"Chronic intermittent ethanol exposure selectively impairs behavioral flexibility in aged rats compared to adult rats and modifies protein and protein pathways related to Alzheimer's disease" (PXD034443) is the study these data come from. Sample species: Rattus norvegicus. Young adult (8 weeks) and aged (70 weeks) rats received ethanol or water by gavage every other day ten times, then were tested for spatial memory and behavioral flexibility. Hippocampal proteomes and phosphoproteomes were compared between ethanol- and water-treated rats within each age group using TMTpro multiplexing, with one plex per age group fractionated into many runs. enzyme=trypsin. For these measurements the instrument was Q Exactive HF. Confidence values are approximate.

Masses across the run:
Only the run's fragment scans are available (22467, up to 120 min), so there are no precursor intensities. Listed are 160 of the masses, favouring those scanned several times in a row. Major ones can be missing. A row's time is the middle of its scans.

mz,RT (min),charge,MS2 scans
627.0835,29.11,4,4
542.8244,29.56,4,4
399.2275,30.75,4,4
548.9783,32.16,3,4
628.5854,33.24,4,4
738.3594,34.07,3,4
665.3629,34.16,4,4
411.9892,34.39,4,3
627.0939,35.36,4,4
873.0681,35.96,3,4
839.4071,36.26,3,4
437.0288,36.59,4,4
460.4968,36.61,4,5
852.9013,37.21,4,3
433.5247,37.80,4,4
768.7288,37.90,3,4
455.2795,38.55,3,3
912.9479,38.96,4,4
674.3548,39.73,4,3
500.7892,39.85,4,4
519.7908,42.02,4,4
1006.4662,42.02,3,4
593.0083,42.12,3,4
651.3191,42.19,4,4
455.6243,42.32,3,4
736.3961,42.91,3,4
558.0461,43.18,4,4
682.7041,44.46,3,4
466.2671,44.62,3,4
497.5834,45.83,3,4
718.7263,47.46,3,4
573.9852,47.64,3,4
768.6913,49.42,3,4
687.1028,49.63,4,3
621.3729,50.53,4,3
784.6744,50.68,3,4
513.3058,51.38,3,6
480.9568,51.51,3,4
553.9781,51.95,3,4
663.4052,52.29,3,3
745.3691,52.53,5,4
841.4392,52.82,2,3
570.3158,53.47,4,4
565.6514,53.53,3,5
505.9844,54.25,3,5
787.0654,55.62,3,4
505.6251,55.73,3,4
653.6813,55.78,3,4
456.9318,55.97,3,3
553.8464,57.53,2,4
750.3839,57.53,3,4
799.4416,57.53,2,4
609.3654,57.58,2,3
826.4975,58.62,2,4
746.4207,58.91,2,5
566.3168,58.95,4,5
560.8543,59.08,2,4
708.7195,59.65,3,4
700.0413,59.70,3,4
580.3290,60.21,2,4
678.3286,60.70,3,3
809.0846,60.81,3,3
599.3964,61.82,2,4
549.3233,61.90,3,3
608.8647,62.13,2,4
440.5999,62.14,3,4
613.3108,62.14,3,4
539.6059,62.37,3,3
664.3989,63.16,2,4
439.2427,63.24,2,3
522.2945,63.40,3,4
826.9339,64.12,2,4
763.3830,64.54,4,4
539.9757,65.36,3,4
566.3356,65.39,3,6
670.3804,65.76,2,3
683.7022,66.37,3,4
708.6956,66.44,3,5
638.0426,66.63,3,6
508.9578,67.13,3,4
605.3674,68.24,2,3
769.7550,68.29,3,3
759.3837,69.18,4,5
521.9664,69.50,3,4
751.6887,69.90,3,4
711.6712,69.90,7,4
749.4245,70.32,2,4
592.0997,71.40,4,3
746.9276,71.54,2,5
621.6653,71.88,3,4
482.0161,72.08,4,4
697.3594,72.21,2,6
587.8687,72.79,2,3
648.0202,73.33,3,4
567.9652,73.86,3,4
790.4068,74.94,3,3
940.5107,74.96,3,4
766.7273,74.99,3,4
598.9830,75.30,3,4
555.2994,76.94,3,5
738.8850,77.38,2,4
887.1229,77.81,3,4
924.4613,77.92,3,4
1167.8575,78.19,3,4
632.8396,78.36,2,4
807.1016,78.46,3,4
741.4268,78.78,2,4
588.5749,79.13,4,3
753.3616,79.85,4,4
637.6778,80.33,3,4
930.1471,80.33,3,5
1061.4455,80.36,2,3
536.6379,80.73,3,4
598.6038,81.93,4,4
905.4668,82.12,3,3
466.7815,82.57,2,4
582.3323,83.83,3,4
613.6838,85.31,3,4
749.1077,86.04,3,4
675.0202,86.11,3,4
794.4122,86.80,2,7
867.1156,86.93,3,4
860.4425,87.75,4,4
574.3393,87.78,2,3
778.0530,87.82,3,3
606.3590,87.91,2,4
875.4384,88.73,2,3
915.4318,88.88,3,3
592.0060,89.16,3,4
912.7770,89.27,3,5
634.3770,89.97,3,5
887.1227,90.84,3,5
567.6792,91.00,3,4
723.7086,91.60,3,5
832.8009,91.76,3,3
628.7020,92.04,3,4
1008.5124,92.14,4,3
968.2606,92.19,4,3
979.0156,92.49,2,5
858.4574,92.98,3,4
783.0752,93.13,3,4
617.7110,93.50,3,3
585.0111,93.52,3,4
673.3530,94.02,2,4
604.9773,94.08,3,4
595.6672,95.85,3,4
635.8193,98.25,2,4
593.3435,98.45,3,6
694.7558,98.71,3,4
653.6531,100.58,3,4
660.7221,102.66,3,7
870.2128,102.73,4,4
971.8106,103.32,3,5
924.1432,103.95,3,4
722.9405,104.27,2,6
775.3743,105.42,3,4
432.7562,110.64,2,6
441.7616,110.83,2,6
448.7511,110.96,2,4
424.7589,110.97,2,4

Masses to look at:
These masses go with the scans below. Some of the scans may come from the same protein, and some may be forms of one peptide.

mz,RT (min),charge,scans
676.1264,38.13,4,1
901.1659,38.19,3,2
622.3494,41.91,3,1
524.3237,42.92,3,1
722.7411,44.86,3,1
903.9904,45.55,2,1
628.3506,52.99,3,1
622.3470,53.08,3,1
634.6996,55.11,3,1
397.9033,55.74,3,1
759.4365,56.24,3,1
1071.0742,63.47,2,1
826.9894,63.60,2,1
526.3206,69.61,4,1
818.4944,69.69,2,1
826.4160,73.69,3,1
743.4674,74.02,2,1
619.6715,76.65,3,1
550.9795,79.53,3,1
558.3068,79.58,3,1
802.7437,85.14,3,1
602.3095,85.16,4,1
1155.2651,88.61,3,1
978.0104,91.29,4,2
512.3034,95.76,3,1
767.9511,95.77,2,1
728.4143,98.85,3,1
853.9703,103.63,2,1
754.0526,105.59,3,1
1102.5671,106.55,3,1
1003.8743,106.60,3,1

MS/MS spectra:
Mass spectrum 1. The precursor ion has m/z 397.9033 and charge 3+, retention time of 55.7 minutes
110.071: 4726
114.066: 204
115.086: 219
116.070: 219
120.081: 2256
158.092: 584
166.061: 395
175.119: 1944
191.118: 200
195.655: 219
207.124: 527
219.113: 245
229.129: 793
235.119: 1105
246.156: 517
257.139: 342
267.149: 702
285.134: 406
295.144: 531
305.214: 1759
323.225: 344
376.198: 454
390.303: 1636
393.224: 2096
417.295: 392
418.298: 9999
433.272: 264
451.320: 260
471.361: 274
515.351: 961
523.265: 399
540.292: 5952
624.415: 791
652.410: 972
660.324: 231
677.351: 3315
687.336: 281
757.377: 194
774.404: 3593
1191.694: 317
Sequences that fit: {"(+304.21)-LPHFFAR": "99%"}
Protein: Pseudouridylate synthase RPUSD4, mitochondrial (Rpusd4, Q4QQT0)
Interpreted peaks: 175.119: y1+, 246.156: y2+, 393.224: y3+, 540.292: y4+, 677.351: y5+, 774.404: y6+, 418.298: b1+, 515.351: b2+, 652.410: b3+, 158.092: y1-NH3+, 229.129: y2-NH3+, 376.198: y3-NH3+, 523.265: y4-NH3+, 660.324: y5-NH3+, 757.377: y6-NH3+, 390.303: a1+, 624.415: a3+, 1191.694: p+, 191.118: int(FA-CO), 207.124: int(PH-CO), 219.113: int(FA), 235.119: int(PH), 257.139: int(HF-CO), 267.149: int(FF-CO), 285.134: int(HF), 295.144: int(FF), 110.071: imm. H, 120.081: imm. F, 305.214: whole tag

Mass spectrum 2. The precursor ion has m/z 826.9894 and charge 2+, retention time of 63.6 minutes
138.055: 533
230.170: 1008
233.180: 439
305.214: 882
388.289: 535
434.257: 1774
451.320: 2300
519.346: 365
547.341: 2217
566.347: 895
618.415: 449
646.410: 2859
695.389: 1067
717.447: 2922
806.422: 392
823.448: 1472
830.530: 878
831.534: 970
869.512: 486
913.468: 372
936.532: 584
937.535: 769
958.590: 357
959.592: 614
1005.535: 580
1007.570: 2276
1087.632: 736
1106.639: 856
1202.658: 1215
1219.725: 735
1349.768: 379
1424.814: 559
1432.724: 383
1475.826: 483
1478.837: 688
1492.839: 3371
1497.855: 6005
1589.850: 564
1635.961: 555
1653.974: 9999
Sequences that fit: {"(+304.21)-ELVALQEDK(+304.21)": "99%"}
Protein: Sarcolemmal membrane-associated protein (Slmap, P0C219)
Interpreted peaks: 451.320: y1+, 566.347: y2+, 695.389: y3+, 823.448: y4+, 936.532: y5+, 1007.570: y6+, 1106.639: y7+, 1219.725: y8+, 434.257: b1+, 547.341: b2+, 646.410: b3+, 717.447: b4+, 830.530: b5+, 958.590: b6+, 1087.632: b7+, 1202.658: b8+, 806.422: y4-NH3+, 519.346: a2+, 618.415: a3+, 305.214: whole tag

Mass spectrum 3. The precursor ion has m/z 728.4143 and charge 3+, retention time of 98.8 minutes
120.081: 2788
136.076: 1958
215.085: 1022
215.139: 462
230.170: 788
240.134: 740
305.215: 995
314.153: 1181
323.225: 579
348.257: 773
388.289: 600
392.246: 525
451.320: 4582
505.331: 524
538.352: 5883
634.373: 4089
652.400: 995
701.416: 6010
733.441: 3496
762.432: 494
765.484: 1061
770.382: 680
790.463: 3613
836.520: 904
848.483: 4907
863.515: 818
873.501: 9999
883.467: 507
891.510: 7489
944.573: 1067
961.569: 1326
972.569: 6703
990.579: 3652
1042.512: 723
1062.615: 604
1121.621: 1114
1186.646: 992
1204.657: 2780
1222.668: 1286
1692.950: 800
Sequences that fit: {"(+304.21)-SLEVGTVMTLFYSK(+304.21)": "99%"}
Protein: 1-phosphatidylinositol 4,5-bisphosphate phosphodiesterase gamma-1 (Plcg1, P10686)
Interpreted peaks: 451.320: y1+, 538.352: y2+, 701.416: y3+, 848.483: y4+, 961.569: y5+, 1062.615: y6+, 392.246: b1+, 505.331: b2+, 634.373: b3+, 733.441: b4+, 790.463: b5+, 891.510: b6+, 990.579: b7+, 1121.621: b8+, 1222.668: b9+, 873.501: b6-H2O+, 972.569: b7-H2O+, 1204.657: b9-H2O+, 863.515: a6+, 215.139: int(TL), 120.081: imm. F, 136.076: imm. Y, 305.215: whole tag

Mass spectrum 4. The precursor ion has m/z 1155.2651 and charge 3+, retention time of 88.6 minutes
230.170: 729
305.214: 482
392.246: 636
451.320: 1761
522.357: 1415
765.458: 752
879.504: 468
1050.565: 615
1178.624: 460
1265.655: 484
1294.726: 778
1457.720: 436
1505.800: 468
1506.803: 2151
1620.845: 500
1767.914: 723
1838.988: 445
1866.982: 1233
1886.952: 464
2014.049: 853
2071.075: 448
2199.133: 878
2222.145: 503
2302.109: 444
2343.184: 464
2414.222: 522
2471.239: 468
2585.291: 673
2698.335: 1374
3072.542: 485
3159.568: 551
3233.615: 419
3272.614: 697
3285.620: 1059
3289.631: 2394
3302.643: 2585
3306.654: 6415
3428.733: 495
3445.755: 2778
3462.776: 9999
Sequences that fit: unidentified

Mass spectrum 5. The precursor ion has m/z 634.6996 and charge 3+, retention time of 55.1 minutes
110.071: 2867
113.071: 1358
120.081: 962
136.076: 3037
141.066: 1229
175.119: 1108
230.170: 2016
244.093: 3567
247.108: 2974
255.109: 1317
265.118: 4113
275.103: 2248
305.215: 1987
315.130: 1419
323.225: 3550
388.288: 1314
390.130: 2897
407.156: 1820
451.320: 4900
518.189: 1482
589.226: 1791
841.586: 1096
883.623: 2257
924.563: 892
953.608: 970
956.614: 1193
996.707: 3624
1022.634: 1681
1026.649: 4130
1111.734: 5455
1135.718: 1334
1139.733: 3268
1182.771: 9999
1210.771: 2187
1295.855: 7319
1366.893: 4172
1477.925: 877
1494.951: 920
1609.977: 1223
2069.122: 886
Sequences that fit: {"EYDQALADLK(+304.21)K(+304.21)": "99%"}
Protein: Peptidyl-prolyl cis-trans isomerase D (Ppid, Q6DGG0)
Interpreted peaks: 451.320: y1+, 883.623: y2+, 996.707: y3+, 1111.734: y4+, 1182.771: y5+, 1295.855: y6+, 1366.893: y7+, 1494.951: y8+, 1609.977: y9+, 1477.925: y8-NH3+, 275.103: b2-H2O+, 390.130: b3-H2O+, 518.189: b4-H2O+, 589.226: b5-H2O+, 265.118: a2+, 244.093: int(DQ), 315.130: int(DQA), 407.156: int(YDQ), 136.076: imm. Y, 305.215: whole tag

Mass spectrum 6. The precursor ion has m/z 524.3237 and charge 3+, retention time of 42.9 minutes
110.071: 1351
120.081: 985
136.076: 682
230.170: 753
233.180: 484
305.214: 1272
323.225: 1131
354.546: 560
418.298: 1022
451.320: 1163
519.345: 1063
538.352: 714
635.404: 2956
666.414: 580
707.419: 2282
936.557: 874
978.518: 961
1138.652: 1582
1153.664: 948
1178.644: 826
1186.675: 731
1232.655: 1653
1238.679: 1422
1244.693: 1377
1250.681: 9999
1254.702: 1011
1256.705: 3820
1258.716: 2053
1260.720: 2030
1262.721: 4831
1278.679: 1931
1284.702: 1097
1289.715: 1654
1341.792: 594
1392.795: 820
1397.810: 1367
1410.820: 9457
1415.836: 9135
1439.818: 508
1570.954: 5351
Sequences that fit: {"(+304.21)-ITFNRPSK(+304.21)": "90%"}
Protein: Enoyl-CoA delta isomerase 2 (Eci2, Q5XIC0)
Interpreted peaks: 451.320: y1+, 538.352: y2+, 635.404: y3+, 1153.664: y7+, 418.298: b1+, 519.345: b2+, 666.414: b3+, 936.557: b5+, 1570.954: p+, 120.081: imm. F, 305.214: whole tag

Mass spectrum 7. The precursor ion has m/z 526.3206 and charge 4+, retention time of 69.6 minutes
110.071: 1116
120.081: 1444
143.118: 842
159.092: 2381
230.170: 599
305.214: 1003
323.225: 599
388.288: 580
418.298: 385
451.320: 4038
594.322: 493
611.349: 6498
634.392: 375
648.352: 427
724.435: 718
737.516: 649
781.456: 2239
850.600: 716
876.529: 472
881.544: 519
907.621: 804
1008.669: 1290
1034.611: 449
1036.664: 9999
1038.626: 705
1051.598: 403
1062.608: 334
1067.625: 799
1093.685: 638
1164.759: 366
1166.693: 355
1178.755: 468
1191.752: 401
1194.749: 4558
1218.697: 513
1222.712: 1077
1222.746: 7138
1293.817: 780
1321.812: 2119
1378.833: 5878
Sequences that fit: {"(+304.21)-K(+304.21)LGEWVGLC(+57.02)K(+304.21)": "99%"}
Protein: Small ribosomal subunit protein eS12 (Rps12, P63324)
Interpreted peaks: 451.320: y1+, 611.349: y2+, 724.435: y3+, 781.456: y4+, 737.516: b1+, 850.600: b2+, 907.621: b3+, 1036.664: b4+, 1222.746: b5+, 1321.812: b6+, 1378.833: b7+, 594.322: y2-NH3+, 1008.669: a4+, 1194.749: a5+, 1293.817: a6+, 159.092: imm. W, 305.214: whole tag

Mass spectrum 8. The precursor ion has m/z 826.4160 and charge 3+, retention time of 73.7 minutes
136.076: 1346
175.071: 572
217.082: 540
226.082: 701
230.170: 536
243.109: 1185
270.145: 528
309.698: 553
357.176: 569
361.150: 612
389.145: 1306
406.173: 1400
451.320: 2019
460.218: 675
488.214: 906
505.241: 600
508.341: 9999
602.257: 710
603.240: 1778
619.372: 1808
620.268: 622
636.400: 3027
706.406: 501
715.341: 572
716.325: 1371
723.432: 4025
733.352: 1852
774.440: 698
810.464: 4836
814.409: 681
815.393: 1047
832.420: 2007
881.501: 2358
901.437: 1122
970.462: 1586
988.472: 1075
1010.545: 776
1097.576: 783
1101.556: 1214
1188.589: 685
Sequences that fit: {"QNYVDLVSSLSSSSEASSQGK(+304.21)": "99%"}
Protein: Enoyl-CoA delta isomerase 2 (Eci2, Q5XIC0)
Interpreted peaks: 451.320: y1+, 508.341: y2+, 636.400: y3+, 723.432: y4+, 810.464: y5+, 881.501: y6+, 1010.545: y7+, 1097.576: y8+, 243.109: b2+, 406.173: b3+, 505.241: b4+, 620.268: b5+, 733.352: b6+, 832.420: b7+, 619.372: y3-NH3+, 706.406: y4-NH3+, 226.082: b2-NH3+, 389.145: b3-NH3+, 488.214: b4-NH3+, 602.257: b5-H2O+, 603.240: b5-NH3+, 715.341: b6-H2O+, 716.325: b6-NH3+, 814.409: b7-H2O+, 815.393: b7-NH3+, 901.437: b8-H2O+, 988.472: b9-H2O+, 1101.556: b10-H2O+, 1188.589: b11-H2O+, 175.071: int(SS), 217.082: int(SE), 136.076: imm. Y

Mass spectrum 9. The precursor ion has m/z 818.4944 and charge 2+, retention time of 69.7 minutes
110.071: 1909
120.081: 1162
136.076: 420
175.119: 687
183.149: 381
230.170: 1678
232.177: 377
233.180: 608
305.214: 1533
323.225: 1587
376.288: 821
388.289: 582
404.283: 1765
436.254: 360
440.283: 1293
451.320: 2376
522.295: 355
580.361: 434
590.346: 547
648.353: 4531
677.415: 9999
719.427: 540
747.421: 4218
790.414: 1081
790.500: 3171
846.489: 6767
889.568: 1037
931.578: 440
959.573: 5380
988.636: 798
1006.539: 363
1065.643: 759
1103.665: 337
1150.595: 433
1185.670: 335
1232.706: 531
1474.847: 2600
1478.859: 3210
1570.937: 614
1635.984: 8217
Sequences that fit: {"(+304.21)-VEDVVLPEK(+304.21)": "99%"}
Protein: Protein arginine methyltransferase 2 (Prmt2, Q6AYB9)
Interpreted peaks: 451.320: y1+, 580.361: y2+, 677.415: y3+, 790.500: y4+, 889.568: y5+, 988.636: y6+, 1103.665: y7+, 1232.706: y8+, 404.283: b1+, 648.353: b3+, 747.421: b4+, 846.489: b5+, 959.573: b6+, 1185.670: b8+, 376.288: a1+, 719.427: a4+, 931.578: a6+, 1635.984: p+, 305.214: whole tag

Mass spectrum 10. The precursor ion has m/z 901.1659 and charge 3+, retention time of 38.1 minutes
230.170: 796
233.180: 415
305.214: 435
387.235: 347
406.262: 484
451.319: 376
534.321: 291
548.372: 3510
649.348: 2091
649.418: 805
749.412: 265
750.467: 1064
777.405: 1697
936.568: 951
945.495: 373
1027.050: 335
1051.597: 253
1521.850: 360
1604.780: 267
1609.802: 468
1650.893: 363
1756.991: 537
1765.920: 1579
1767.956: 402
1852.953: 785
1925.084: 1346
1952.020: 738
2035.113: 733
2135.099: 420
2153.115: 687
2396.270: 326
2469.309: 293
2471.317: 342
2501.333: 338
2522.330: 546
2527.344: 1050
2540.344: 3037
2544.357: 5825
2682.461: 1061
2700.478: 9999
Sequences that fit: {"(+304.21)-TQDQPAGSK(+304.21)EDSVTTPK(+304.21)": "99%"}
Protein: Rho GTPase activating protein 23 (Arhgap23, F1M2D4)
Interpreted peaks: 451.319: y1+, 548.372: y2+, 649.418: y3+, 750.467: y4+, 936.568: y6+, 1051.597: y7+, 1756.991: y11+, 1925.084: y13+, 406.262: b1+, 534.321: b2+, 649.348: b3+, 777.405: b4+, 945.495: b6+, 1521.850: b9+, 1650.893: b10+, 1765.920: b11+, 1852.953: b12+, 1952.020: b13+, 2035.113: y14-H2O+, 749.412: a4+, 305.214: whole tag

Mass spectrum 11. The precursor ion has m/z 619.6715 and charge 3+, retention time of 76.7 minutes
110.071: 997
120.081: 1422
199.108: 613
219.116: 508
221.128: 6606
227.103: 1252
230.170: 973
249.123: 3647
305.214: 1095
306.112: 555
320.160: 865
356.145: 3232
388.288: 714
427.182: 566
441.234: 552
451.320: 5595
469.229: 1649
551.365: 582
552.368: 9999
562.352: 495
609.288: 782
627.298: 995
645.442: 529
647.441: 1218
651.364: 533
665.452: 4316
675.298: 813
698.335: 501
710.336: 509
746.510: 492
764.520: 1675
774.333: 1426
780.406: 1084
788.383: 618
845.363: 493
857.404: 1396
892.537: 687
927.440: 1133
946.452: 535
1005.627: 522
Sequences that fit: {"TFAPEEISAM(+15.99)VLTK(+304.21)": "99%"}
Protein: Endoplasmic reticulum chaperone BiP (Hspa5, P06761)
Interpreted peaks: 451.320: y1+, 552.368: y2+, 665.452: y3+, 764.520: y4+, 249.123: b2+, 320.160: b3+, 675.298: b6+, 788.383: b7+, 946.452: b9+, 647.441: y3-H2O+, 746.510: y4-H2O+, 1005.627: y7-CH4SO+, 857.404: b8-H2O+, 221.128: a2+, 199.108: int(PE-CO), 227.103: int(PE), 306.112: int(SAM(+15.99)), 356.145: int(PEE), 427.182: int(APEE), 469.229: int(PEEI), 627.298: int(PEEISA), 120.081: imm. F, 305.214: whole tag

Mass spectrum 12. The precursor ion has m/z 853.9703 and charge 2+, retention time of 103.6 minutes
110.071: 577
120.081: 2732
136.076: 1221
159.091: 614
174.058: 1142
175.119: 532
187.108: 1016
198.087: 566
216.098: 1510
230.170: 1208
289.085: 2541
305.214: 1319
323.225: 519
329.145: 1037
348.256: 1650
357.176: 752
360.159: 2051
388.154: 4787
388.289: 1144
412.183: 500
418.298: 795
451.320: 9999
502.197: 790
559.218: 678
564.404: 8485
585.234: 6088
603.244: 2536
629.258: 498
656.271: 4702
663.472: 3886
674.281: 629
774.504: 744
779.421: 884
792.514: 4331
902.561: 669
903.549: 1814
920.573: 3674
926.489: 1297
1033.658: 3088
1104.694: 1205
Sequences that fit: {"(+42.01)-MDVNTALQEVLK(+304.21)": "99%"}
Protein: Small ribosomal subunit protein eS12 (Rps12, P63324)
Interpreted peaks: 451.320: y1+, 564.404: y2+, 663.472: y3+, 792.514: y4+, 920.573: y5+, 1033.658: y6+, 1104.694: y7+, 174.058: b1+, 289.085: b2+, 388.154: b3+, 502.197: b4+, 603.244: b5+, 674.281: b6+, 774.504: y4-H2O+, 902.561: y5-H2O+, 903.549: y5-NH3+, 585.234: b5-H2O+, 656.271: b6-H2O+, 360.159: a3+, 198.087: int(NT-H2O), 216.098: int(NT), 329.145: int(DVN), 357.176: int(QEV), 305.214: whole tag

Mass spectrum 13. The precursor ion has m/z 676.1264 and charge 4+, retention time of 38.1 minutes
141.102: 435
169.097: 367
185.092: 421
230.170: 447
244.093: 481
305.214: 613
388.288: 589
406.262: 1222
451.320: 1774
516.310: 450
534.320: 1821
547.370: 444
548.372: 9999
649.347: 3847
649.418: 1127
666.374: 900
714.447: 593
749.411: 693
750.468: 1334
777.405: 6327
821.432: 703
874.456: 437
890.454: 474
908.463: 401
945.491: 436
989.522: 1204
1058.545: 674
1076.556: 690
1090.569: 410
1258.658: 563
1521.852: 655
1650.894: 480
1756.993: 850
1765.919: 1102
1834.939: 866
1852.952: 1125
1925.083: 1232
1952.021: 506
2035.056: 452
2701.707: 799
Same neutral mass as scan 10, at another charge and at about the same time. Recurring here: that scan's b12+, b13+, y1+, y2+, y3+, y4+, y11+ and y13+.
Sequences that fit: {"(+304.21)-TQDQPAGSK(+304.21)EDSVTTPK(+304.21)": "99%"}
Protein: Rho GTPase activating protein 23 (Arhgap23, F1M2D4)
Interpreted peaks: 451.320: y1+, 548.372: y2+, 649.418: y3+, 750.468: y4+, 1756.993: y11+, 1925.083: y13+, 406.262: b1+, 534.320: b2+, 649.347: b3+, 777.405: b4+, 874.456: b5+, 945.491: b6+, 1521.852: b9+, 1650.894: b10+, 1765.919: b11+, 1852.952: b12+, 1952.021: b13+, 516.310: b2-H2O+, 1834.939: b12-H2O+, 2035.056: b14-H2O+, 749.411: a4+, 141.102: int(PA-CO), 169.097: int(PA), 244.093: int(QD), 305.214: whole tag

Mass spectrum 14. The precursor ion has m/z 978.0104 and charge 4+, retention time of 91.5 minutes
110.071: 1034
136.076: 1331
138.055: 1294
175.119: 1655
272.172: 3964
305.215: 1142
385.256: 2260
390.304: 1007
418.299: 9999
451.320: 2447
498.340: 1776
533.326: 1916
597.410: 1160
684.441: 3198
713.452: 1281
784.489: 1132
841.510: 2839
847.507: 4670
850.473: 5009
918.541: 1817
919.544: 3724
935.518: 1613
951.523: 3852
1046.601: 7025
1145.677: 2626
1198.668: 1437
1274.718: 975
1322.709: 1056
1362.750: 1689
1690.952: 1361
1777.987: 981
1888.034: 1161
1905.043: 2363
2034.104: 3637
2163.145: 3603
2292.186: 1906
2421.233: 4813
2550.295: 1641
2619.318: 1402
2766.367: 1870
Sequences that fit: {"(+304.21)-LPPTAGLEDLQIHSQQEEEQSEVQAYSVLLPR": "99%"}
Protein: Adhesion G-protein coupled receptor G1 (Adgrg1, Q8K3V3)
Interpreted peaks: 175.119: y1+, 272.172: y2+, 385.256: y3+, 498.340: y4+, 597.410: y5+, 684.441: y6+, 847.507: y7+, 918.541: y8+, 1046.601: y9+, 1145.677: y10+, 1274.718: y11+, 418.299: b1+, 713.452: b4+, 784.489: b5+, 841.510: b6+, 1198.668: b9+, 1905.043: b15+, 390.304: a1+, 110.071: imm. H, 136.076: imm. Y, 305.215: whole tag

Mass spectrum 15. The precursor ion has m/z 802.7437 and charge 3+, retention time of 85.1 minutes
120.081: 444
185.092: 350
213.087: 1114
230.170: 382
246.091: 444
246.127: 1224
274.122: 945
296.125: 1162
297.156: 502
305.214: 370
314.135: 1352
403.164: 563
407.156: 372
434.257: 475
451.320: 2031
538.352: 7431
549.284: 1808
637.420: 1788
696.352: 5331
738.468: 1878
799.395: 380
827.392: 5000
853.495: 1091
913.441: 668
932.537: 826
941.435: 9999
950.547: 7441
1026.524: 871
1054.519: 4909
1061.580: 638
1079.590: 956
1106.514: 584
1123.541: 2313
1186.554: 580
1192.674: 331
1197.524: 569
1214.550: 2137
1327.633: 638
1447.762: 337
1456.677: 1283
Sequences that fit: {"(+304.21)-EDFMNIC(+57.02)IEPDTVSK(+304.21)": "99%"}
Protein: Acylglycerol kinase, mitochondrial (Agk, D3Z9L0)
Interpreted peaks: 451.320: y1+, 538.352: y2+, 637.420: y3+, 738.468: y4+, 853.495: y5+, 950.547: y6+, 1079.590: y7+, 1192.674: y8+, 434.257: b1+, 549.284: b2+, 696.352: b3+, 827.392: b4+, 941.435: b5+, 1054.519: b6+, 1214.550: b7+, 1327.633: b8+, 1456.677: b9+, 932.537: y6-H2O+, 1061.580: y7-H2O+, 1197.524: b7-NH3+, 799.395: a4+, 913.441: a5+, 1026.524: a6+, 1186.554: a7+, 185.092: int(PD-CO), 213.087: int(PD), 246.091: int(MN), 246.127: int(IC(+57.02)-CO), 274.122: int(IC(+57.02)), 296.125: int(PDT-H2O), 314.135: int(PDT), 403.164: int(C(+57.02)IE), 120.081: imm. F, 305.214: whole tag

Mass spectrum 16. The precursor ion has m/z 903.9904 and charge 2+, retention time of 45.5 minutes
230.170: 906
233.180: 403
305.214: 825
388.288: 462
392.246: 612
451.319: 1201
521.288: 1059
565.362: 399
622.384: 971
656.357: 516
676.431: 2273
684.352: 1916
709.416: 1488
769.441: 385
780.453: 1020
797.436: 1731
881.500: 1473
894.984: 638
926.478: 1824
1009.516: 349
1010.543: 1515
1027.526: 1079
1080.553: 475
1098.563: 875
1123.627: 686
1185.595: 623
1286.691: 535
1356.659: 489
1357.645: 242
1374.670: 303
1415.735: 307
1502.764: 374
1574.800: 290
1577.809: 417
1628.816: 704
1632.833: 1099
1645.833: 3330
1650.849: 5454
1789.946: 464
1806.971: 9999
Sequences that fit: {"(+304.21)-SEYIETASGNK(+304.21)": "99%"}
Protein: Dynactin subunit 5 (Dctn5, A0A8I6A5Z1)
Interpreted peaks: 451.319: y1+, 565.362: y2+, 622.384: y3+, 709.416: y4+, 780.453: y5+, 881.500: y6+, 1010.543: y7+, 1123.627: y8+, 1286.691: y9+, 1415.735: y10+, 392.246: b1+, 521.288: b2+, 684.352: b3+, 797.436: b4+, 926.478: b5+, 1027.526: b6+, 1098.563: b7+, 1185.595: b8+, 1356.659: b10+, 1009.516: b6-H2O+, 1080.553: b7-H2O+, 656.357: a3+, 769.441: a4+, 894.984: p-H2O++, 1806.971: p+, 305.214: whole tag

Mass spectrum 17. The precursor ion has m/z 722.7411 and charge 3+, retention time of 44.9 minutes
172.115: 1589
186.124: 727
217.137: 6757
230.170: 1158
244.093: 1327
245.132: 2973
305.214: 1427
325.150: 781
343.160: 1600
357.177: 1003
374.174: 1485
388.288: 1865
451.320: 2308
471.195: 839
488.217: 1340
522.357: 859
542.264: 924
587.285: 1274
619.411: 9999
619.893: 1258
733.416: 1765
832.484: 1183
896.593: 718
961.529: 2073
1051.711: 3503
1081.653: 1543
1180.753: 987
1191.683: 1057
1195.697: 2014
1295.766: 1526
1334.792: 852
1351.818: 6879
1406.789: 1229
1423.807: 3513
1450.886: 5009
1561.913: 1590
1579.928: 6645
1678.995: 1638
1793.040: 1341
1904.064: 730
Sequences that fit: {"MLENVEVNGEK(+304.21)PAK(+304.21)": "99%"}
Protein: Peptidyl-prolyl cis-trans isomerase D (Ppid, Q6DGG0)
Interpreted peaks: 451.320: y1+, 522.357: y2+, 619.411: y3+, 1051.711: y4+, 1180.753: y5+, 1351.818: y7+, 1450.886: y8+, 1579.928: y9+, 1678.995: y10+, 1793.040: y11+, 245.132: b2+, 374.174: b3+, 488.217: b4+, 587.285: b5+, 1334.792: y7-NH3+, 1561.913: y9-H2O+, 1904.064: y12-H2O+, 471.195: b4-NH3+, 217.137: a2+, 244.093: int(EN), 325.150: int(ENV-H2O), 343.160: int(ENV), 357.177: int(LEN), 733.416: int(NGEK(+304.21)), 305.214: whole tag

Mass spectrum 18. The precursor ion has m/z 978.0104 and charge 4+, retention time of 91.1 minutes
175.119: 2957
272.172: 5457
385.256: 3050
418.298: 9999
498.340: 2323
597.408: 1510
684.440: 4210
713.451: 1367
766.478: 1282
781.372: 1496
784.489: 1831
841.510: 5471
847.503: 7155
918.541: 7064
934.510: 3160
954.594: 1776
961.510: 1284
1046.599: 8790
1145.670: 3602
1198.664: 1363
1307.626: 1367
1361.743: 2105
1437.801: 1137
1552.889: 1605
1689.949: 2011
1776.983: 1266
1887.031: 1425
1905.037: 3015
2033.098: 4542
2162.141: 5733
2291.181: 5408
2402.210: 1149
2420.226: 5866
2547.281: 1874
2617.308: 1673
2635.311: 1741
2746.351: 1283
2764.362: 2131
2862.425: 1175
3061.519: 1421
The same precursor as scan 14 and at about the same time. Recurring here: scan 14's y3+, y4+, y5+, y6+, y7+, y8+, y9+ and y10+.
Sequences that fit: {"(+304.21)-LPPTAGLEDLQIHSQQEEEQSEVQAYSVLLPR": "99%"}
Protein: Adhesion G-protein coupled receptor G1 (Adgrg1, Q8K3V3)
Interpreted peaks: 175.119: y1+, 272.172: y2+, 385.256: y3+, 498.340: y4+, 597.408: y5+, 684.440: y6+, 847.503: y7+, 918.541: y8+, 1046.599: y9+, 1145.670: y10+, 1361.743: y12+, 418.298: b1+, 713.451: b4+, 784.489: b5+, 841.510: b6+, 954.594: b7+, 1198.664: b9+, 1552.889: b12+, 1689.949: b13+, 1776.983: b14+, 1905.037: b15+, 2033.098: b16+, 2162.141: b17+, 2291.181: b18+, 2420.226: b19+, 2635.311: b21+, 2764.362: b22+, 766.478: b5-H2O+, 1887.031: b15-H2O+, 2402.210: b19-H2O+, 2617.308: b21-H2O+, 2746.351: b22-H2O+

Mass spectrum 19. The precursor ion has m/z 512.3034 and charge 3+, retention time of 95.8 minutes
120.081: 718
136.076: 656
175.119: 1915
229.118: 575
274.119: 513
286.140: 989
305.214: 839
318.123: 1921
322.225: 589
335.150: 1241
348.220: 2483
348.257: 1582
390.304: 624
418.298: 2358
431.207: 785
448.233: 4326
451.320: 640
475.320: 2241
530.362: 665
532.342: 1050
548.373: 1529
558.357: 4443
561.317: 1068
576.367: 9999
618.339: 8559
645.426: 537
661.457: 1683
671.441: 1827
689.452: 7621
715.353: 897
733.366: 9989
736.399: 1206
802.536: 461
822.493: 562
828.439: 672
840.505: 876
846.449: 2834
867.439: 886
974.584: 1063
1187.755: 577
Sequences that fit: {"(+304.21)-IGTLLDGIIC(+57.02)R": "99%"}
Protein: Tp53rk binding protein (Tprkb, M0RBP8)
Interpreted peaks: 175.119: y1+, 335.150: y2+, 448.233: y3+, 561.317: y4+, 618.339: y5+, 733.366: y6+, 846.449: y7+, 418.298: b1+, 475.320: b2+, 576.367: b3+, 689.452: b4+, 802.536: b5+, 974.584: b7+, 318.123: y2-NH3+, 431.207: y3-NH3+, 715.353: y6-H2O+, 828.439: y7-H2O+, 558.357: b3-H2O+, 671.441: b4-H2O+, 390.304: a1+, 548.373: a3+, 661.457: a4+, 229.118: int(LD), 274.119: int(IC(+57.02)), 286.140: int(LDG), 305.214: whole tag

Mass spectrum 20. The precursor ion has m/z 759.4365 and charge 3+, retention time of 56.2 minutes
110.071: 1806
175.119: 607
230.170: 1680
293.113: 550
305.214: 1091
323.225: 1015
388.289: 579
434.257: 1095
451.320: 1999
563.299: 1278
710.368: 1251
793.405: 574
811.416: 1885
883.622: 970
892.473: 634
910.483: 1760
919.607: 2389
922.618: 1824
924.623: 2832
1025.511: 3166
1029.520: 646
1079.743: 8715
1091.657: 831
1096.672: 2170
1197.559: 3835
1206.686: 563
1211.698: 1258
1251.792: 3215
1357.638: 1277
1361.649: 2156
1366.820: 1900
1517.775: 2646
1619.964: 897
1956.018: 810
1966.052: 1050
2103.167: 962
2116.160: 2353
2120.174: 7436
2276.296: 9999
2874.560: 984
Sequences that fit: {"(+304.21)-EEFTVN(+0.98)GDPVK(+304.21)K(+304.21)": "99%"}
Protein: Glutamate receptor ionotropic, NMDA 1 (Grin1, P35439)
Interpreted peaks: 451.320: y1+, 883.622: y2+, 1079.743: y4+, 1251.792: y6+, 1366.820: y7+, 434.257: b1+, 563.299: b2+, 710.368: b3+, 811.416: b4+, 910.483: b5+, 1025.511: b6+, 1197.559: b8+, 793.405: b4-H2O+, 892.473: b5-H2O+, 2276.296: p+, 305.214: whole tag

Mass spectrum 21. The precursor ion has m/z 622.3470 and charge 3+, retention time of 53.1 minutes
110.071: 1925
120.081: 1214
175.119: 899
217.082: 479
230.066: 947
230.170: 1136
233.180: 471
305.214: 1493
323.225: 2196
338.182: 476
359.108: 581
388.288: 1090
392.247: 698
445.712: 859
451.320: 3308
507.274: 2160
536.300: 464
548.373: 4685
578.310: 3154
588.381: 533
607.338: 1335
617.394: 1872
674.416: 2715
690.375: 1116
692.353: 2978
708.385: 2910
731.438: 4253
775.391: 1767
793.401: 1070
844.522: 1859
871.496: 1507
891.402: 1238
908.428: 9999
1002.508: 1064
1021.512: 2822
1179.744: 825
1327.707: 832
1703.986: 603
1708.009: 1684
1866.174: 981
Sequences that fit: {"(+304.21)-SDANTDLIGGS(-18.01)PK(+304.21)": "90%"}
Protein: Monocarboxylate transporter 1 (Slc16a1, P53987)
Interpreted peaks: 451.320: y1+, 548.373: y2+, 617.394: y3+, 674.416: y4+, 731.438: y5+, 844.522: y6+, 392.247: b1+, 507.274: b2+, 578.310: b3+, 692.353: b4+, 793.401: b5+, 908.428: b6+, 1021.512: b7+, 775.391: b5-H2O+, 891.402: b6-NH3+, 217.082: int(TD), 305.214: whole tag

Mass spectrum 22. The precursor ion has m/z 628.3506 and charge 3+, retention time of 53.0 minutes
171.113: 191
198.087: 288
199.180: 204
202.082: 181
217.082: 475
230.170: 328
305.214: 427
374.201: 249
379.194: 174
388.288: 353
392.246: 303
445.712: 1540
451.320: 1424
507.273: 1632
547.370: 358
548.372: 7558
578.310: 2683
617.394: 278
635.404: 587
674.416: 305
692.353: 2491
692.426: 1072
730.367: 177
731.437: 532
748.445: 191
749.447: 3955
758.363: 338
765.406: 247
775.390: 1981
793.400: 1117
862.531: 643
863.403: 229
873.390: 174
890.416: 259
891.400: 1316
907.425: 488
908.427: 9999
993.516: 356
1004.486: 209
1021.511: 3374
Against scan 21, this peptide measures about 18.01 Da heavier. Recurring here: scan 21's b2+, b3+, b4+, b5+, b6+, b7+, y1+ and y2+. Moved by the same mass: that scan's y3+ to 635.404, y4+ to 692.426, y5+ to 749.447, y6+ to 862.531.
Sequences that fit: {"(+304.21)-SDANTDLIGGSPK(+304.21)": "99%"}
Protein: Monocarboxylate transporter 1 (Slc16a1, P53987)
Interpreted peaks: 451.320: y1+, 548.372: y2+, 635.404: y3+, 692.426: y4+, 749.447: y5+, 862.531: y6+, 392.246: b1+, 507.273: b2+, 578.310: b3+, 692.353: b4+, 793.400: b5+, 908.427: b6+, 1021.511: b7+, 617.394: y3-H2O+, 674.416: y4-H2O+, 731.437: y5-H2O+, 775.390: b5-H2O+, 890.416: b6-H2O+, 891.400: b6-NH3+, 1004.486: b7-NH3+, 765.406: a5+, 993.516: a7+, 171.113: int(IG), 202.082: int(GGS), 217.082: int(TD), 305.214: whole tag

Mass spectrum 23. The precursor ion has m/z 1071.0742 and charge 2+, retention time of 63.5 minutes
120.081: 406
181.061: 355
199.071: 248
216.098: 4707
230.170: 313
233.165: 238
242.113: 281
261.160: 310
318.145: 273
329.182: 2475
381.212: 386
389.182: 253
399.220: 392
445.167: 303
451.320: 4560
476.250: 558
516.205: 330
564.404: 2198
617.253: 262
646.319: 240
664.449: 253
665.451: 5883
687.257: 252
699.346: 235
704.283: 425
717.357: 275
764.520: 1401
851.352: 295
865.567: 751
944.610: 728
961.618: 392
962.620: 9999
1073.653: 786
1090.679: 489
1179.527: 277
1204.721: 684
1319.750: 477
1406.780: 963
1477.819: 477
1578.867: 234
Sequences that fit: {"SQIFSTASDNQPTVTIK(+304.21)": "99%"}
Protein: Endoplasmic reticulum chaperone BiP (Hspa5, P06761)
Interpreted peaks: 451.320: y1+, 564.404: y2+, 665.451: y3+, 764.520: y4+, 865.567: y5+, 962.620: y6+, 1090.679: y7+, 1204.721: y8+, 1319.750: y9+, 1406.780: y10+, 1477.819: y11+, 1578.867: y12+, 216.098: b2+, 329.182: b3+, 476.250: b4+, 1179.527: b11+, 944.610: y6-H2O+, 1073.653: y7-NH3+, 199.071: b2-NH3+, 646.319: b6-H2O+, 717.357: b7-H2O+, 233.165: int(IF-CO), 261.160: int(IF), 399.220: int(PTVT), 445.167: int(SDNQ), 120.081: imm. F

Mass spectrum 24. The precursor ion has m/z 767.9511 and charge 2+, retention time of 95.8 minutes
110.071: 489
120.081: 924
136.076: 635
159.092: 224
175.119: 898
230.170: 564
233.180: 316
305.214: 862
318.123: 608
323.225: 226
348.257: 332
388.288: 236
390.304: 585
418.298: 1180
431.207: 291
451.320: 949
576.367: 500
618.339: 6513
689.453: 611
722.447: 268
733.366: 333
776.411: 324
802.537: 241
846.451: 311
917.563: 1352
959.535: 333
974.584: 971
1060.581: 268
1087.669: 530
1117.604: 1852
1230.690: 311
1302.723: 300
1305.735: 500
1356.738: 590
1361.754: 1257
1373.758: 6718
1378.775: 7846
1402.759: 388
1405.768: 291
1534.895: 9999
The same neutral mass as scan 19, in a different charge state and at about the same time. Recurring here: scan 19's b3+, b4+, b5+, b7+, y1+, y5+, y6+ and y7+.
Sequences that fit: {"(+304.21)-IGTLLDGIIC(+57.02)R": "99%"}
Protein: Tp53rk binding protein (Tprkb, M0RBP8)
Interpreted peaks: 175.119: y1+, 618.339: y5+, 733.366: y6+, 846.451: y7+, 959.535: y8+, 1060.581: y9+, 1117.604: y10+, 418.298: b1+, 576.367: b3+, 689.453: b4+, 802.537: b5+, 917.563: b6+, 974.584: b7+, 1087.669: b8+, 318.123: y2-NH3+, 431.207: y3-NH3+, 390.304: a1+, 1534.895: p+, 305.214: whole tag

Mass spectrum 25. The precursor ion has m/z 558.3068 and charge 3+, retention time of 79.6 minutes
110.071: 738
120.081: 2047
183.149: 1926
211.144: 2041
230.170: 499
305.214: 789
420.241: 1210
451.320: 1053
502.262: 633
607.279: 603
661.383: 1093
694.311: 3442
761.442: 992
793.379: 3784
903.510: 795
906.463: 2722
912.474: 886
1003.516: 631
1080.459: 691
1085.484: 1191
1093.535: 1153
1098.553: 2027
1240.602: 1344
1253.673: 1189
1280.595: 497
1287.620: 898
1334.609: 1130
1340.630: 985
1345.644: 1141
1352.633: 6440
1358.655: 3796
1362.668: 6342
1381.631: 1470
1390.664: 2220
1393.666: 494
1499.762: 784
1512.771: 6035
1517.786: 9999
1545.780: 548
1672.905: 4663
Sequences that fit: {"(+304.21)-DVIEEYFK(+304.21) + a sodium ion in place of a proton (+21.982 Da) (site open)": "40%"}
Protein: Small ribosomal subunit protein eS12 (Rps12, P63324), if the peptide is right
Interpreted peaks: 451.320: y1+, 1253.673: y7+, 420.241: b1+, 761.442: b4+, 1672.905: p+, 120.081: imm. F, 305.214: whole tag

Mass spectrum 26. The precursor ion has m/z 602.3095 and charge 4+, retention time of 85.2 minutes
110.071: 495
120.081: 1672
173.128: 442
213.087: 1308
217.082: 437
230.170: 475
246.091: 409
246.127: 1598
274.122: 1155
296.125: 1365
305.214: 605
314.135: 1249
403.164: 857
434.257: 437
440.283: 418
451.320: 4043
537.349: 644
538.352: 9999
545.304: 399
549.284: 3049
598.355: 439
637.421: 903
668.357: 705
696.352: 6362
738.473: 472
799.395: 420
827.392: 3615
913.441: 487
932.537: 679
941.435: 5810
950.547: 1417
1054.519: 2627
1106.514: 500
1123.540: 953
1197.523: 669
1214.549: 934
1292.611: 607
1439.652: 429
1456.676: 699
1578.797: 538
Same neutral mass as scan 15, at another charge and at about the same time. Shared peaks include scan 15's b6+, b7+, b9+, y1+, y2+, y3+, y4+ and y6+.
Sequences that fit: {"(+304.21)-EDFMNIC(+57.02)IEPDTVSK(+304.21)": "99%"}
Protein: Acylglycerol kinase, mitochondrial (Agk, D3Z9L0)
Interpreted peaks: 451.320: y1+, 538.352: y2+, 637.421: y3+, 738.473: y4+, 950.547: y6+, 434.257: b1+, 549.284: b2+, 696.352: b3+, 827.392: b4+, 941.435: b5+, 1054.519: b6+, 1214.549: b7+, 1456.676: b9+, 932.537: y6-H2O+, 1197.523: b7-NH3+, 1439.652: b9-NH3+, 668.357: a3+, 799.395: a4+, 913.441: a5+, 213.087: int(PD), 217.082: int(DT), 246.091: int(MN), 246.127: int(IC(+57.02)-CO), 274.122: int(IC(+57.02)), 296.125: int(PDT-H2O), 314.135: int(PDT), 403.164: int(C(+57.02)IE), 120.081: imm. F, 305.214: whole tag

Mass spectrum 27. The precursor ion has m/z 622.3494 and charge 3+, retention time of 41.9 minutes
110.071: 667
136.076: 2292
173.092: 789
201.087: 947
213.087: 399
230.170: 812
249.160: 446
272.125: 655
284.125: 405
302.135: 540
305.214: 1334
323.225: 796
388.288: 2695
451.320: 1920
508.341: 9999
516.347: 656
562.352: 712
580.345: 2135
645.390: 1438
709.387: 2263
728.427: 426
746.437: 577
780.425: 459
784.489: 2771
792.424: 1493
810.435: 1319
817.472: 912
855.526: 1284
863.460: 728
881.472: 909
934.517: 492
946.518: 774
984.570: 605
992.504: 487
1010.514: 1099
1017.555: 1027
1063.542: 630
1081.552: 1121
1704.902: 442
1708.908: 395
Sequences that fit: {"M(+15.99)K(+304.21)ETAEAYLGK(+304.21)": "99%"}
Protein: Endoplasmic reticulum chaperone BiP (Hspa5, P06761)
Interpreted peaks: 451.320: y1+, 508.341: y2+, 784.489: y4+, 855.526: y5+, 984.570: y6+, 580.345: b2+, 709.387: b3+, 810.435: b4+, 881.472: b5+, 1010.514: b6+, 1081.552: b7+, 516.347: b2-CH4SO+, 645.390: b3-CH4SO+, 746.437: b4-CH4SO+, 792.424: b4-H2O+, 817.472: b5-CH4SO+, 863.460: b5-H2O+, 946.518: b6-CH4SO+, 992.504: b6-H2O+, 1017.555: b7-CH4SO+, 1063.542: b7-H2O+, 173.092: int(TA), 201.087: int(AE), 272.125: int(AEA), 284.125: int(ETA-H2O), 302.135: int(ETA), 562.352: int(K(+304.21)E), 136.076: imm. Y, 305.214: whole tag

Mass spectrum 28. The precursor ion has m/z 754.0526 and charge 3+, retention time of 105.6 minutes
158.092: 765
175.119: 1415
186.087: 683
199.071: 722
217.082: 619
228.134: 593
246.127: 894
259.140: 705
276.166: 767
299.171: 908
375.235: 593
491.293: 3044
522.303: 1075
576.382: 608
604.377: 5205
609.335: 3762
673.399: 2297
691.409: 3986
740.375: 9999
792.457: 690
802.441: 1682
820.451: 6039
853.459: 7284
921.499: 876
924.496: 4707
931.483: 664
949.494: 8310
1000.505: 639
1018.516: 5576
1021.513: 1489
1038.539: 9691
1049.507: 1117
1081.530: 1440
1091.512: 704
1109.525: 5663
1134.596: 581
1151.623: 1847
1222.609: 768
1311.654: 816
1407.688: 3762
Sequences that fit: {"(+304.21)-WLSEEC(+57.02)INAIMSFVTR": "99%"}
Protein: Enoyl-CoA delta isomerase 2 (Eci2, Q5XIC0)
Interpreted peaks: 175.119: y1+, 276.166: y2+, 375.235: y3+, 522.303: y4+, 609.335: y5+, 740.375: y6+, 853.459: y7+, 924.496: y8+, 1038.539: y9+, 1151.623: y10+, 1311.654: y11+, 491.293: b1+, 604.377: b2+, 691.409: b3+, 820.451: b4+, 949.494: b5+, 1109.525: b6+, 1222.609: b7+, 1407.688: b9+, 158.092: y1-NH3+, 259.140: y2-NH3+, 1021.513: y9-NH3+, 1134.596: y10-NH3+, 673.399: b3-H2O+, 802.441: b4-H2O+, 931.483: b5-H2O+, 1091.512: b6-H2O+, 576.382: a2+, 792.457: a4+, 921.499: a5+, 1081.530: a6+, 186.087: int(NA), 199.071: int(SE-H2O), 217.082: int(SE), 228.134: int(IN), 299.171: int(INA)

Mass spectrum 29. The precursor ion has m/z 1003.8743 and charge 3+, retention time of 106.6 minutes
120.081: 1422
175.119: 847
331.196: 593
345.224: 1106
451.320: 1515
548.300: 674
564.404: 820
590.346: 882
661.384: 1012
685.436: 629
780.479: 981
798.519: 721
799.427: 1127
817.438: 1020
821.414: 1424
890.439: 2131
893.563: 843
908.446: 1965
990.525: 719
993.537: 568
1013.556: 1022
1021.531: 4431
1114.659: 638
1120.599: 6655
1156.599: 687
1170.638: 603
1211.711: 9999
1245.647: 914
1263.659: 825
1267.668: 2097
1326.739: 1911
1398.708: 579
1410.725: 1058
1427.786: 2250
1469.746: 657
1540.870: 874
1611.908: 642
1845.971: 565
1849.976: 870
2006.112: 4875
Sequences that fit: {"(+304.21)-DQLC(+57.02)SLVFMALTDPSTQLQLVGIR": "99%"}
Protein: MMS19 nucleotide excision repair protein (Mms19, M0R6T4)
Interpreted peaks: 175.119: y1+, 345.224: y3+, 685.436: y6+, 798.519: y7+, 1114.659: y10+, 1211.711: y11+, 1326.739: y12+, 1427.786: y13+, 1540.870: y14+, 1611.908: y15+, 548.300: b2+, 661.384: b3+, 821.414: b4+, 908.446: b5+, 1021.531: b6+, 1120.599: b7+, 1267.668: b8+, 1398.708: b9+, 1469.746: b10+, 890.439: b5-H2O+, 993.537: a6+, 120.081: imm. F

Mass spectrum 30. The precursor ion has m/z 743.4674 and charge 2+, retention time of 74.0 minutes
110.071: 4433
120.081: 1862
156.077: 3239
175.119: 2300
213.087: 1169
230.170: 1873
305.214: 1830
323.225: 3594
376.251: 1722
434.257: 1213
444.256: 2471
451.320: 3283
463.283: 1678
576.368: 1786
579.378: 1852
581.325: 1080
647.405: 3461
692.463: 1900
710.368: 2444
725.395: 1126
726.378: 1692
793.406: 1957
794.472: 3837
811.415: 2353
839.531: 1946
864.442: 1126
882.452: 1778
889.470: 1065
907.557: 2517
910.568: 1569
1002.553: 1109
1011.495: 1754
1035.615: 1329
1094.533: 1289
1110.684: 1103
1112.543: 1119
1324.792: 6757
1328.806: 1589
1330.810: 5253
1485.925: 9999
Sequences that fit: {"(+304.21)-ASLAFLQK(+304.21)": "99%"}
Protein: Platelet-activating factor acetylhydrolase (Pla2g7, A0A8I6GE94)
Interpreted peaks: 451.320: y1+, 579.378: y2+, 692.463: y3+, 839.531: y4+, 910.568: y5+, 1110.684: y7+, 376.251: b1+, 463.283: b2+, 576.368: b3+, 647.405: b4+, 794.472: b5+, 907.557: b6+, 1035.615: b7+, 1485.925: p+, 120.081: imm. F, 305.214: whole tag

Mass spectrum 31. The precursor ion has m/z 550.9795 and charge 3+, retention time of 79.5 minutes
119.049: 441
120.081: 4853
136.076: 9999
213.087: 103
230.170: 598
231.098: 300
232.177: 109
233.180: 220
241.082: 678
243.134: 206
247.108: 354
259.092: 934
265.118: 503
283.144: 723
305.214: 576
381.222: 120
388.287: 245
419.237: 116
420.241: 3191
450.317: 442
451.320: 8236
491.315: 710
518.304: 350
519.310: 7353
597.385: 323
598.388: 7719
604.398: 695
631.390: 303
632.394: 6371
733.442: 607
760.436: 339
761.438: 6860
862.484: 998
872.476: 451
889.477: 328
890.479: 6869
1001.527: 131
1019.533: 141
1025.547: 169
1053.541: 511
Sequences that fit: {"(+304.21)-DVIEEYFK(+304.21)": "99%"}
Protein: Small ribosomal subunit protein eS12 (Rps12, P63324)
Interpreted peaks: 451.320: y1+, 598.388: y2+, 1019.533: y5+, 420.241: b1+, 519.310: b2+, 632.394: b3+, 761.438: b4+, 890.479: b5+, 1053.541: b6+, 1001.527: y5-H2O+, 872.476: b5-H2O+, 491.315: a2+, 604.398: a3+, 733.442: a4+, 862.484: a5+, 1025.547: a6+, 231.098: int(EE-CO), 241.082: int(EE-H2O), 243.134: int(IE), 259.092: int(EE), 120.081: imm. F, 136.076: imm. Y, 305.214: whole tag

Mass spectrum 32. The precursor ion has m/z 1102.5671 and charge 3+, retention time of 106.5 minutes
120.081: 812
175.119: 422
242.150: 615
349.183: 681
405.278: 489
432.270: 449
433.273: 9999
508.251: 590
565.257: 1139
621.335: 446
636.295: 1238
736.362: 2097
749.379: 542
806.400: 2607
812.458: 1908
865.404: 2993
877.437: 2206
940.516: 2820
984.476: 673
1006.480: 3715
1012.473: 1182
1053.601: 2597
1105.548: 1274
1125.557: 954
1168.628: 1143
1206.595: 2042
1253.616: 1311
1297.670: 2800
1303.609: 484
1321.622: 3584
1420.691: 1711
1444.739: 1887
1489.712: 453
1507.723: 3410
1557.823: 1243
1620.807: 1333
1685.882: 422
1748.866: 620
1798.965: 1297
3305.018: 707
Sequences that fit: {"(+304.21)-QPPGQQLDEFLQLSVDTVEAGLASESSR": "99%"}
Protein: MMS19 nucleotide excision repair protein (Mms19, M0R6T4)
Interpreted peaks: 175.119: y1+, 349.183: y3+, 565.257: y5+, 636.295: y6+, 749.379: y7+, 806.400: y8+, 877.437: y9+, 1006.480: y10+, 1105.548: y11+, 1206.595: y12+, 1321.622: y13+, 1420.691: y14+, 1507.723: y15+, 1620.807: y16+, 1748.866: y17+, 433.273: b1+, 812.458: b5+, 940.516: b6+, 1053.601: b7+, 1168.628: b8+, 1297.670: b9+, 1444.739: b10+, 1557.823: b11+, 1685.882: b12+, 1798.965: b13+, 1303.609: y13-H2O+, 1489.712: y15-H2O+, 405.278: a1+, 242.150: int(QL), 508.251: int(PPGQQ), 621.335: int(PPGQQL), 120.081: imm. F

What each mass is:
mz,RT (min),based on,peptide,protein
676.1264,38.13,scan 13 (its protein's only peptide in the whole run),(+304.21)-TQDQPAGSK(+304.21)EDSVTTPK(+304.21),Arhgap23 (rests on one peptide)
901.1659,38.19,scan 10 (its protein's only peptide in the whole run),(+304.21)-TQDQPAGSK(+304.21)EDSVTTPK(+304.21),Arhgap23 (rests on one peptide)
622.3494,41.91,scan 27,M(+15.99)K(+304.21)ETAEAYLGK(+304.21),Hspa5
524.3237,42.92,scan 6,(+304.21)-ITFNRPSK(+304.21),Eci2
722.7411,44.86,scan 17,MLENVEVNGEK(+304.21)PAK(+304.21),Ppid
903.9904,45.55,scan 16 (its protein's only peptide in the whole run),(+304.21)-SEYIETASGNK(+304.21),Dctn5 (rests on one peptide)
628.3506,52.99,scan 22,(+304.21)-SDANTDLIGGSPK(+304.21),Slc16a1
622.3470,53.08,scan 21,(+304.21)-SDANTDLIGGS(-18.01)PK(+304.21),Slc16a1
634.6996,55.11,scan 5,EYDQALADLK(+304.21)K(+304.21),Ppid
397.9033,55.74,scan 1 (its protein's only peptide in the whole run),(+304.21)-LPHFFAR,Rpusd4 (rests on one peptide)
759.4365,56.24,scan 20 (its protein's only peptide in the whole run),(+304.21)-EEFTVN(+0.98)GDPVK(+304.21)K(+304.21),Grin1 (rests on one peptide)
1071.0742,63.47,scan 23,SQIFSTASDNQPTVTIK(+304.21),Hspa5
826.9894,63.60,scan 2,(+304.21)-ELVALQEDK(+304.21),Slmap
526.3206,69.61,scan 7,(+304.21)-K(+304.21)LGEWVGLC(+57.02)K(+304.21),Rps12
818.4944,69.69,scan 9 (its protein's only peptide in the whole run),(+304.21)-VEDVVLPEK(+304.21),Prmt2 (rests on one peptide)
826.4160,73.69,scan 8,QNYVDLVSSLSSSSEASSQGK(+304.21),Eci2
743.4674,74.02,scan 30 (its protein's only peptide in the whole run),(+304.21)-ASLAFLQK(+304.21),Pla2g7 (rests on one peptide)
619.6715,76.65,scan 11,TFAPEEISAM(+15.99)VLTK(+304.21),Hspa5
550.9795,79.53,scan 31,(+304.21)-DVIEEYFK(+304.21),Rps12
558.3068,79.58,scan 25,"(+304.21)-DVIEEYFK(+304.21), carrying a sodium ion in place of a proton (+21.982 Da) at an undetermined site (only a guess)","Rps12, if the peptide is right"
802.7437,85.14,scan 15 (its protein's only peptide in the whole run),(+304.21)-EDFMNIC(+57.02)IEPDTVSK(+304.21),Agk (rests on one peptide)
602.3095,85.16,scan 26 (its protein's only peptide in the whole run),(+304.21)-EDFMNIC(+57.02)IEPDTVSK(+304.21),Agk (rests on one peptide)
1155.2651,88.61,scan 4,unassigned,-
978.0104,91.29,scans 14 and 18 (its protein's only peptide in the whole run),(+304.21)-LPPTAGLEDLQIHSQQEEEQSEVQAYSVLLPR,Adgrg1 (rests on one peptide)
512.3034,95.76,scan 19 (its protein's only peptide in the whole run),(+304.21)-IGTLLDGIIC(+57.02)R,Tprkb (rests on one peptide)
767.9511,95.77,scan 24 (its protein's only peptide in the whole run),(+304.21)-IGTLLDGIIC(+57.02)R,Tprkb (rests on one peptide)
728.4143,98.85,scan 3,(+304.21)-SLEVGTVMTLFYSK(+304.21),Plcg1
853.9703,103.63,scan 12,(+42.01)-MDVNTALQEVLK(+304.21),Rps12
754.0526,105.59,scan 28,(+304.21)-WLSEEC(+57.02)INAIMSFVTR,Eci2
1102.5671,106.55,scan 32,(+304.21)-QPPGQQLDEFLQLSVDTVEAGLASESSR,Mms19
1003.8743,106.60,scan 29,(+304.21)-DQLC(+57.02)SLVFMALTDPSTQLQLVGIR,Mms19

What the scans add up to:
- Scans 5 and 17: 2 peptides of Peptidyl-prolyl cis-trans isomerase D (Ppid, Q6DGG0). These scans cover residues 161-174 and 322-332 of its 370 residues.
- Scans 6, 8 and 28: 3 peptides of Enoyl-CoA delta isomerase 2 (Eci2, Q5XIC0). These scans cover residues 107-127, 151-158 and 372-387 of its 391 residues.
- Scans 7, 12 and 31: 3 peptides of Small ribosomal subunit protein eS12 (Rps12, P63324). These scans cover residues 12-23, 84-93 and 122-129 of its 132 residues. Scan 25 may belong here too.
- Scans 11, 23 and 27: 3 peptides of Endoplasmic reticulum chaperone BiP (Hspa5, P06761). These scans cover residues 139-163 and 448-464 of its 654 residues.
- Scans 29 and 32: 2 peptides of MMS19 nucleotide excision repair protein (Mms19, M0R6T4). These scans cover residues 443-466 and 769-796 of its 1031 residues.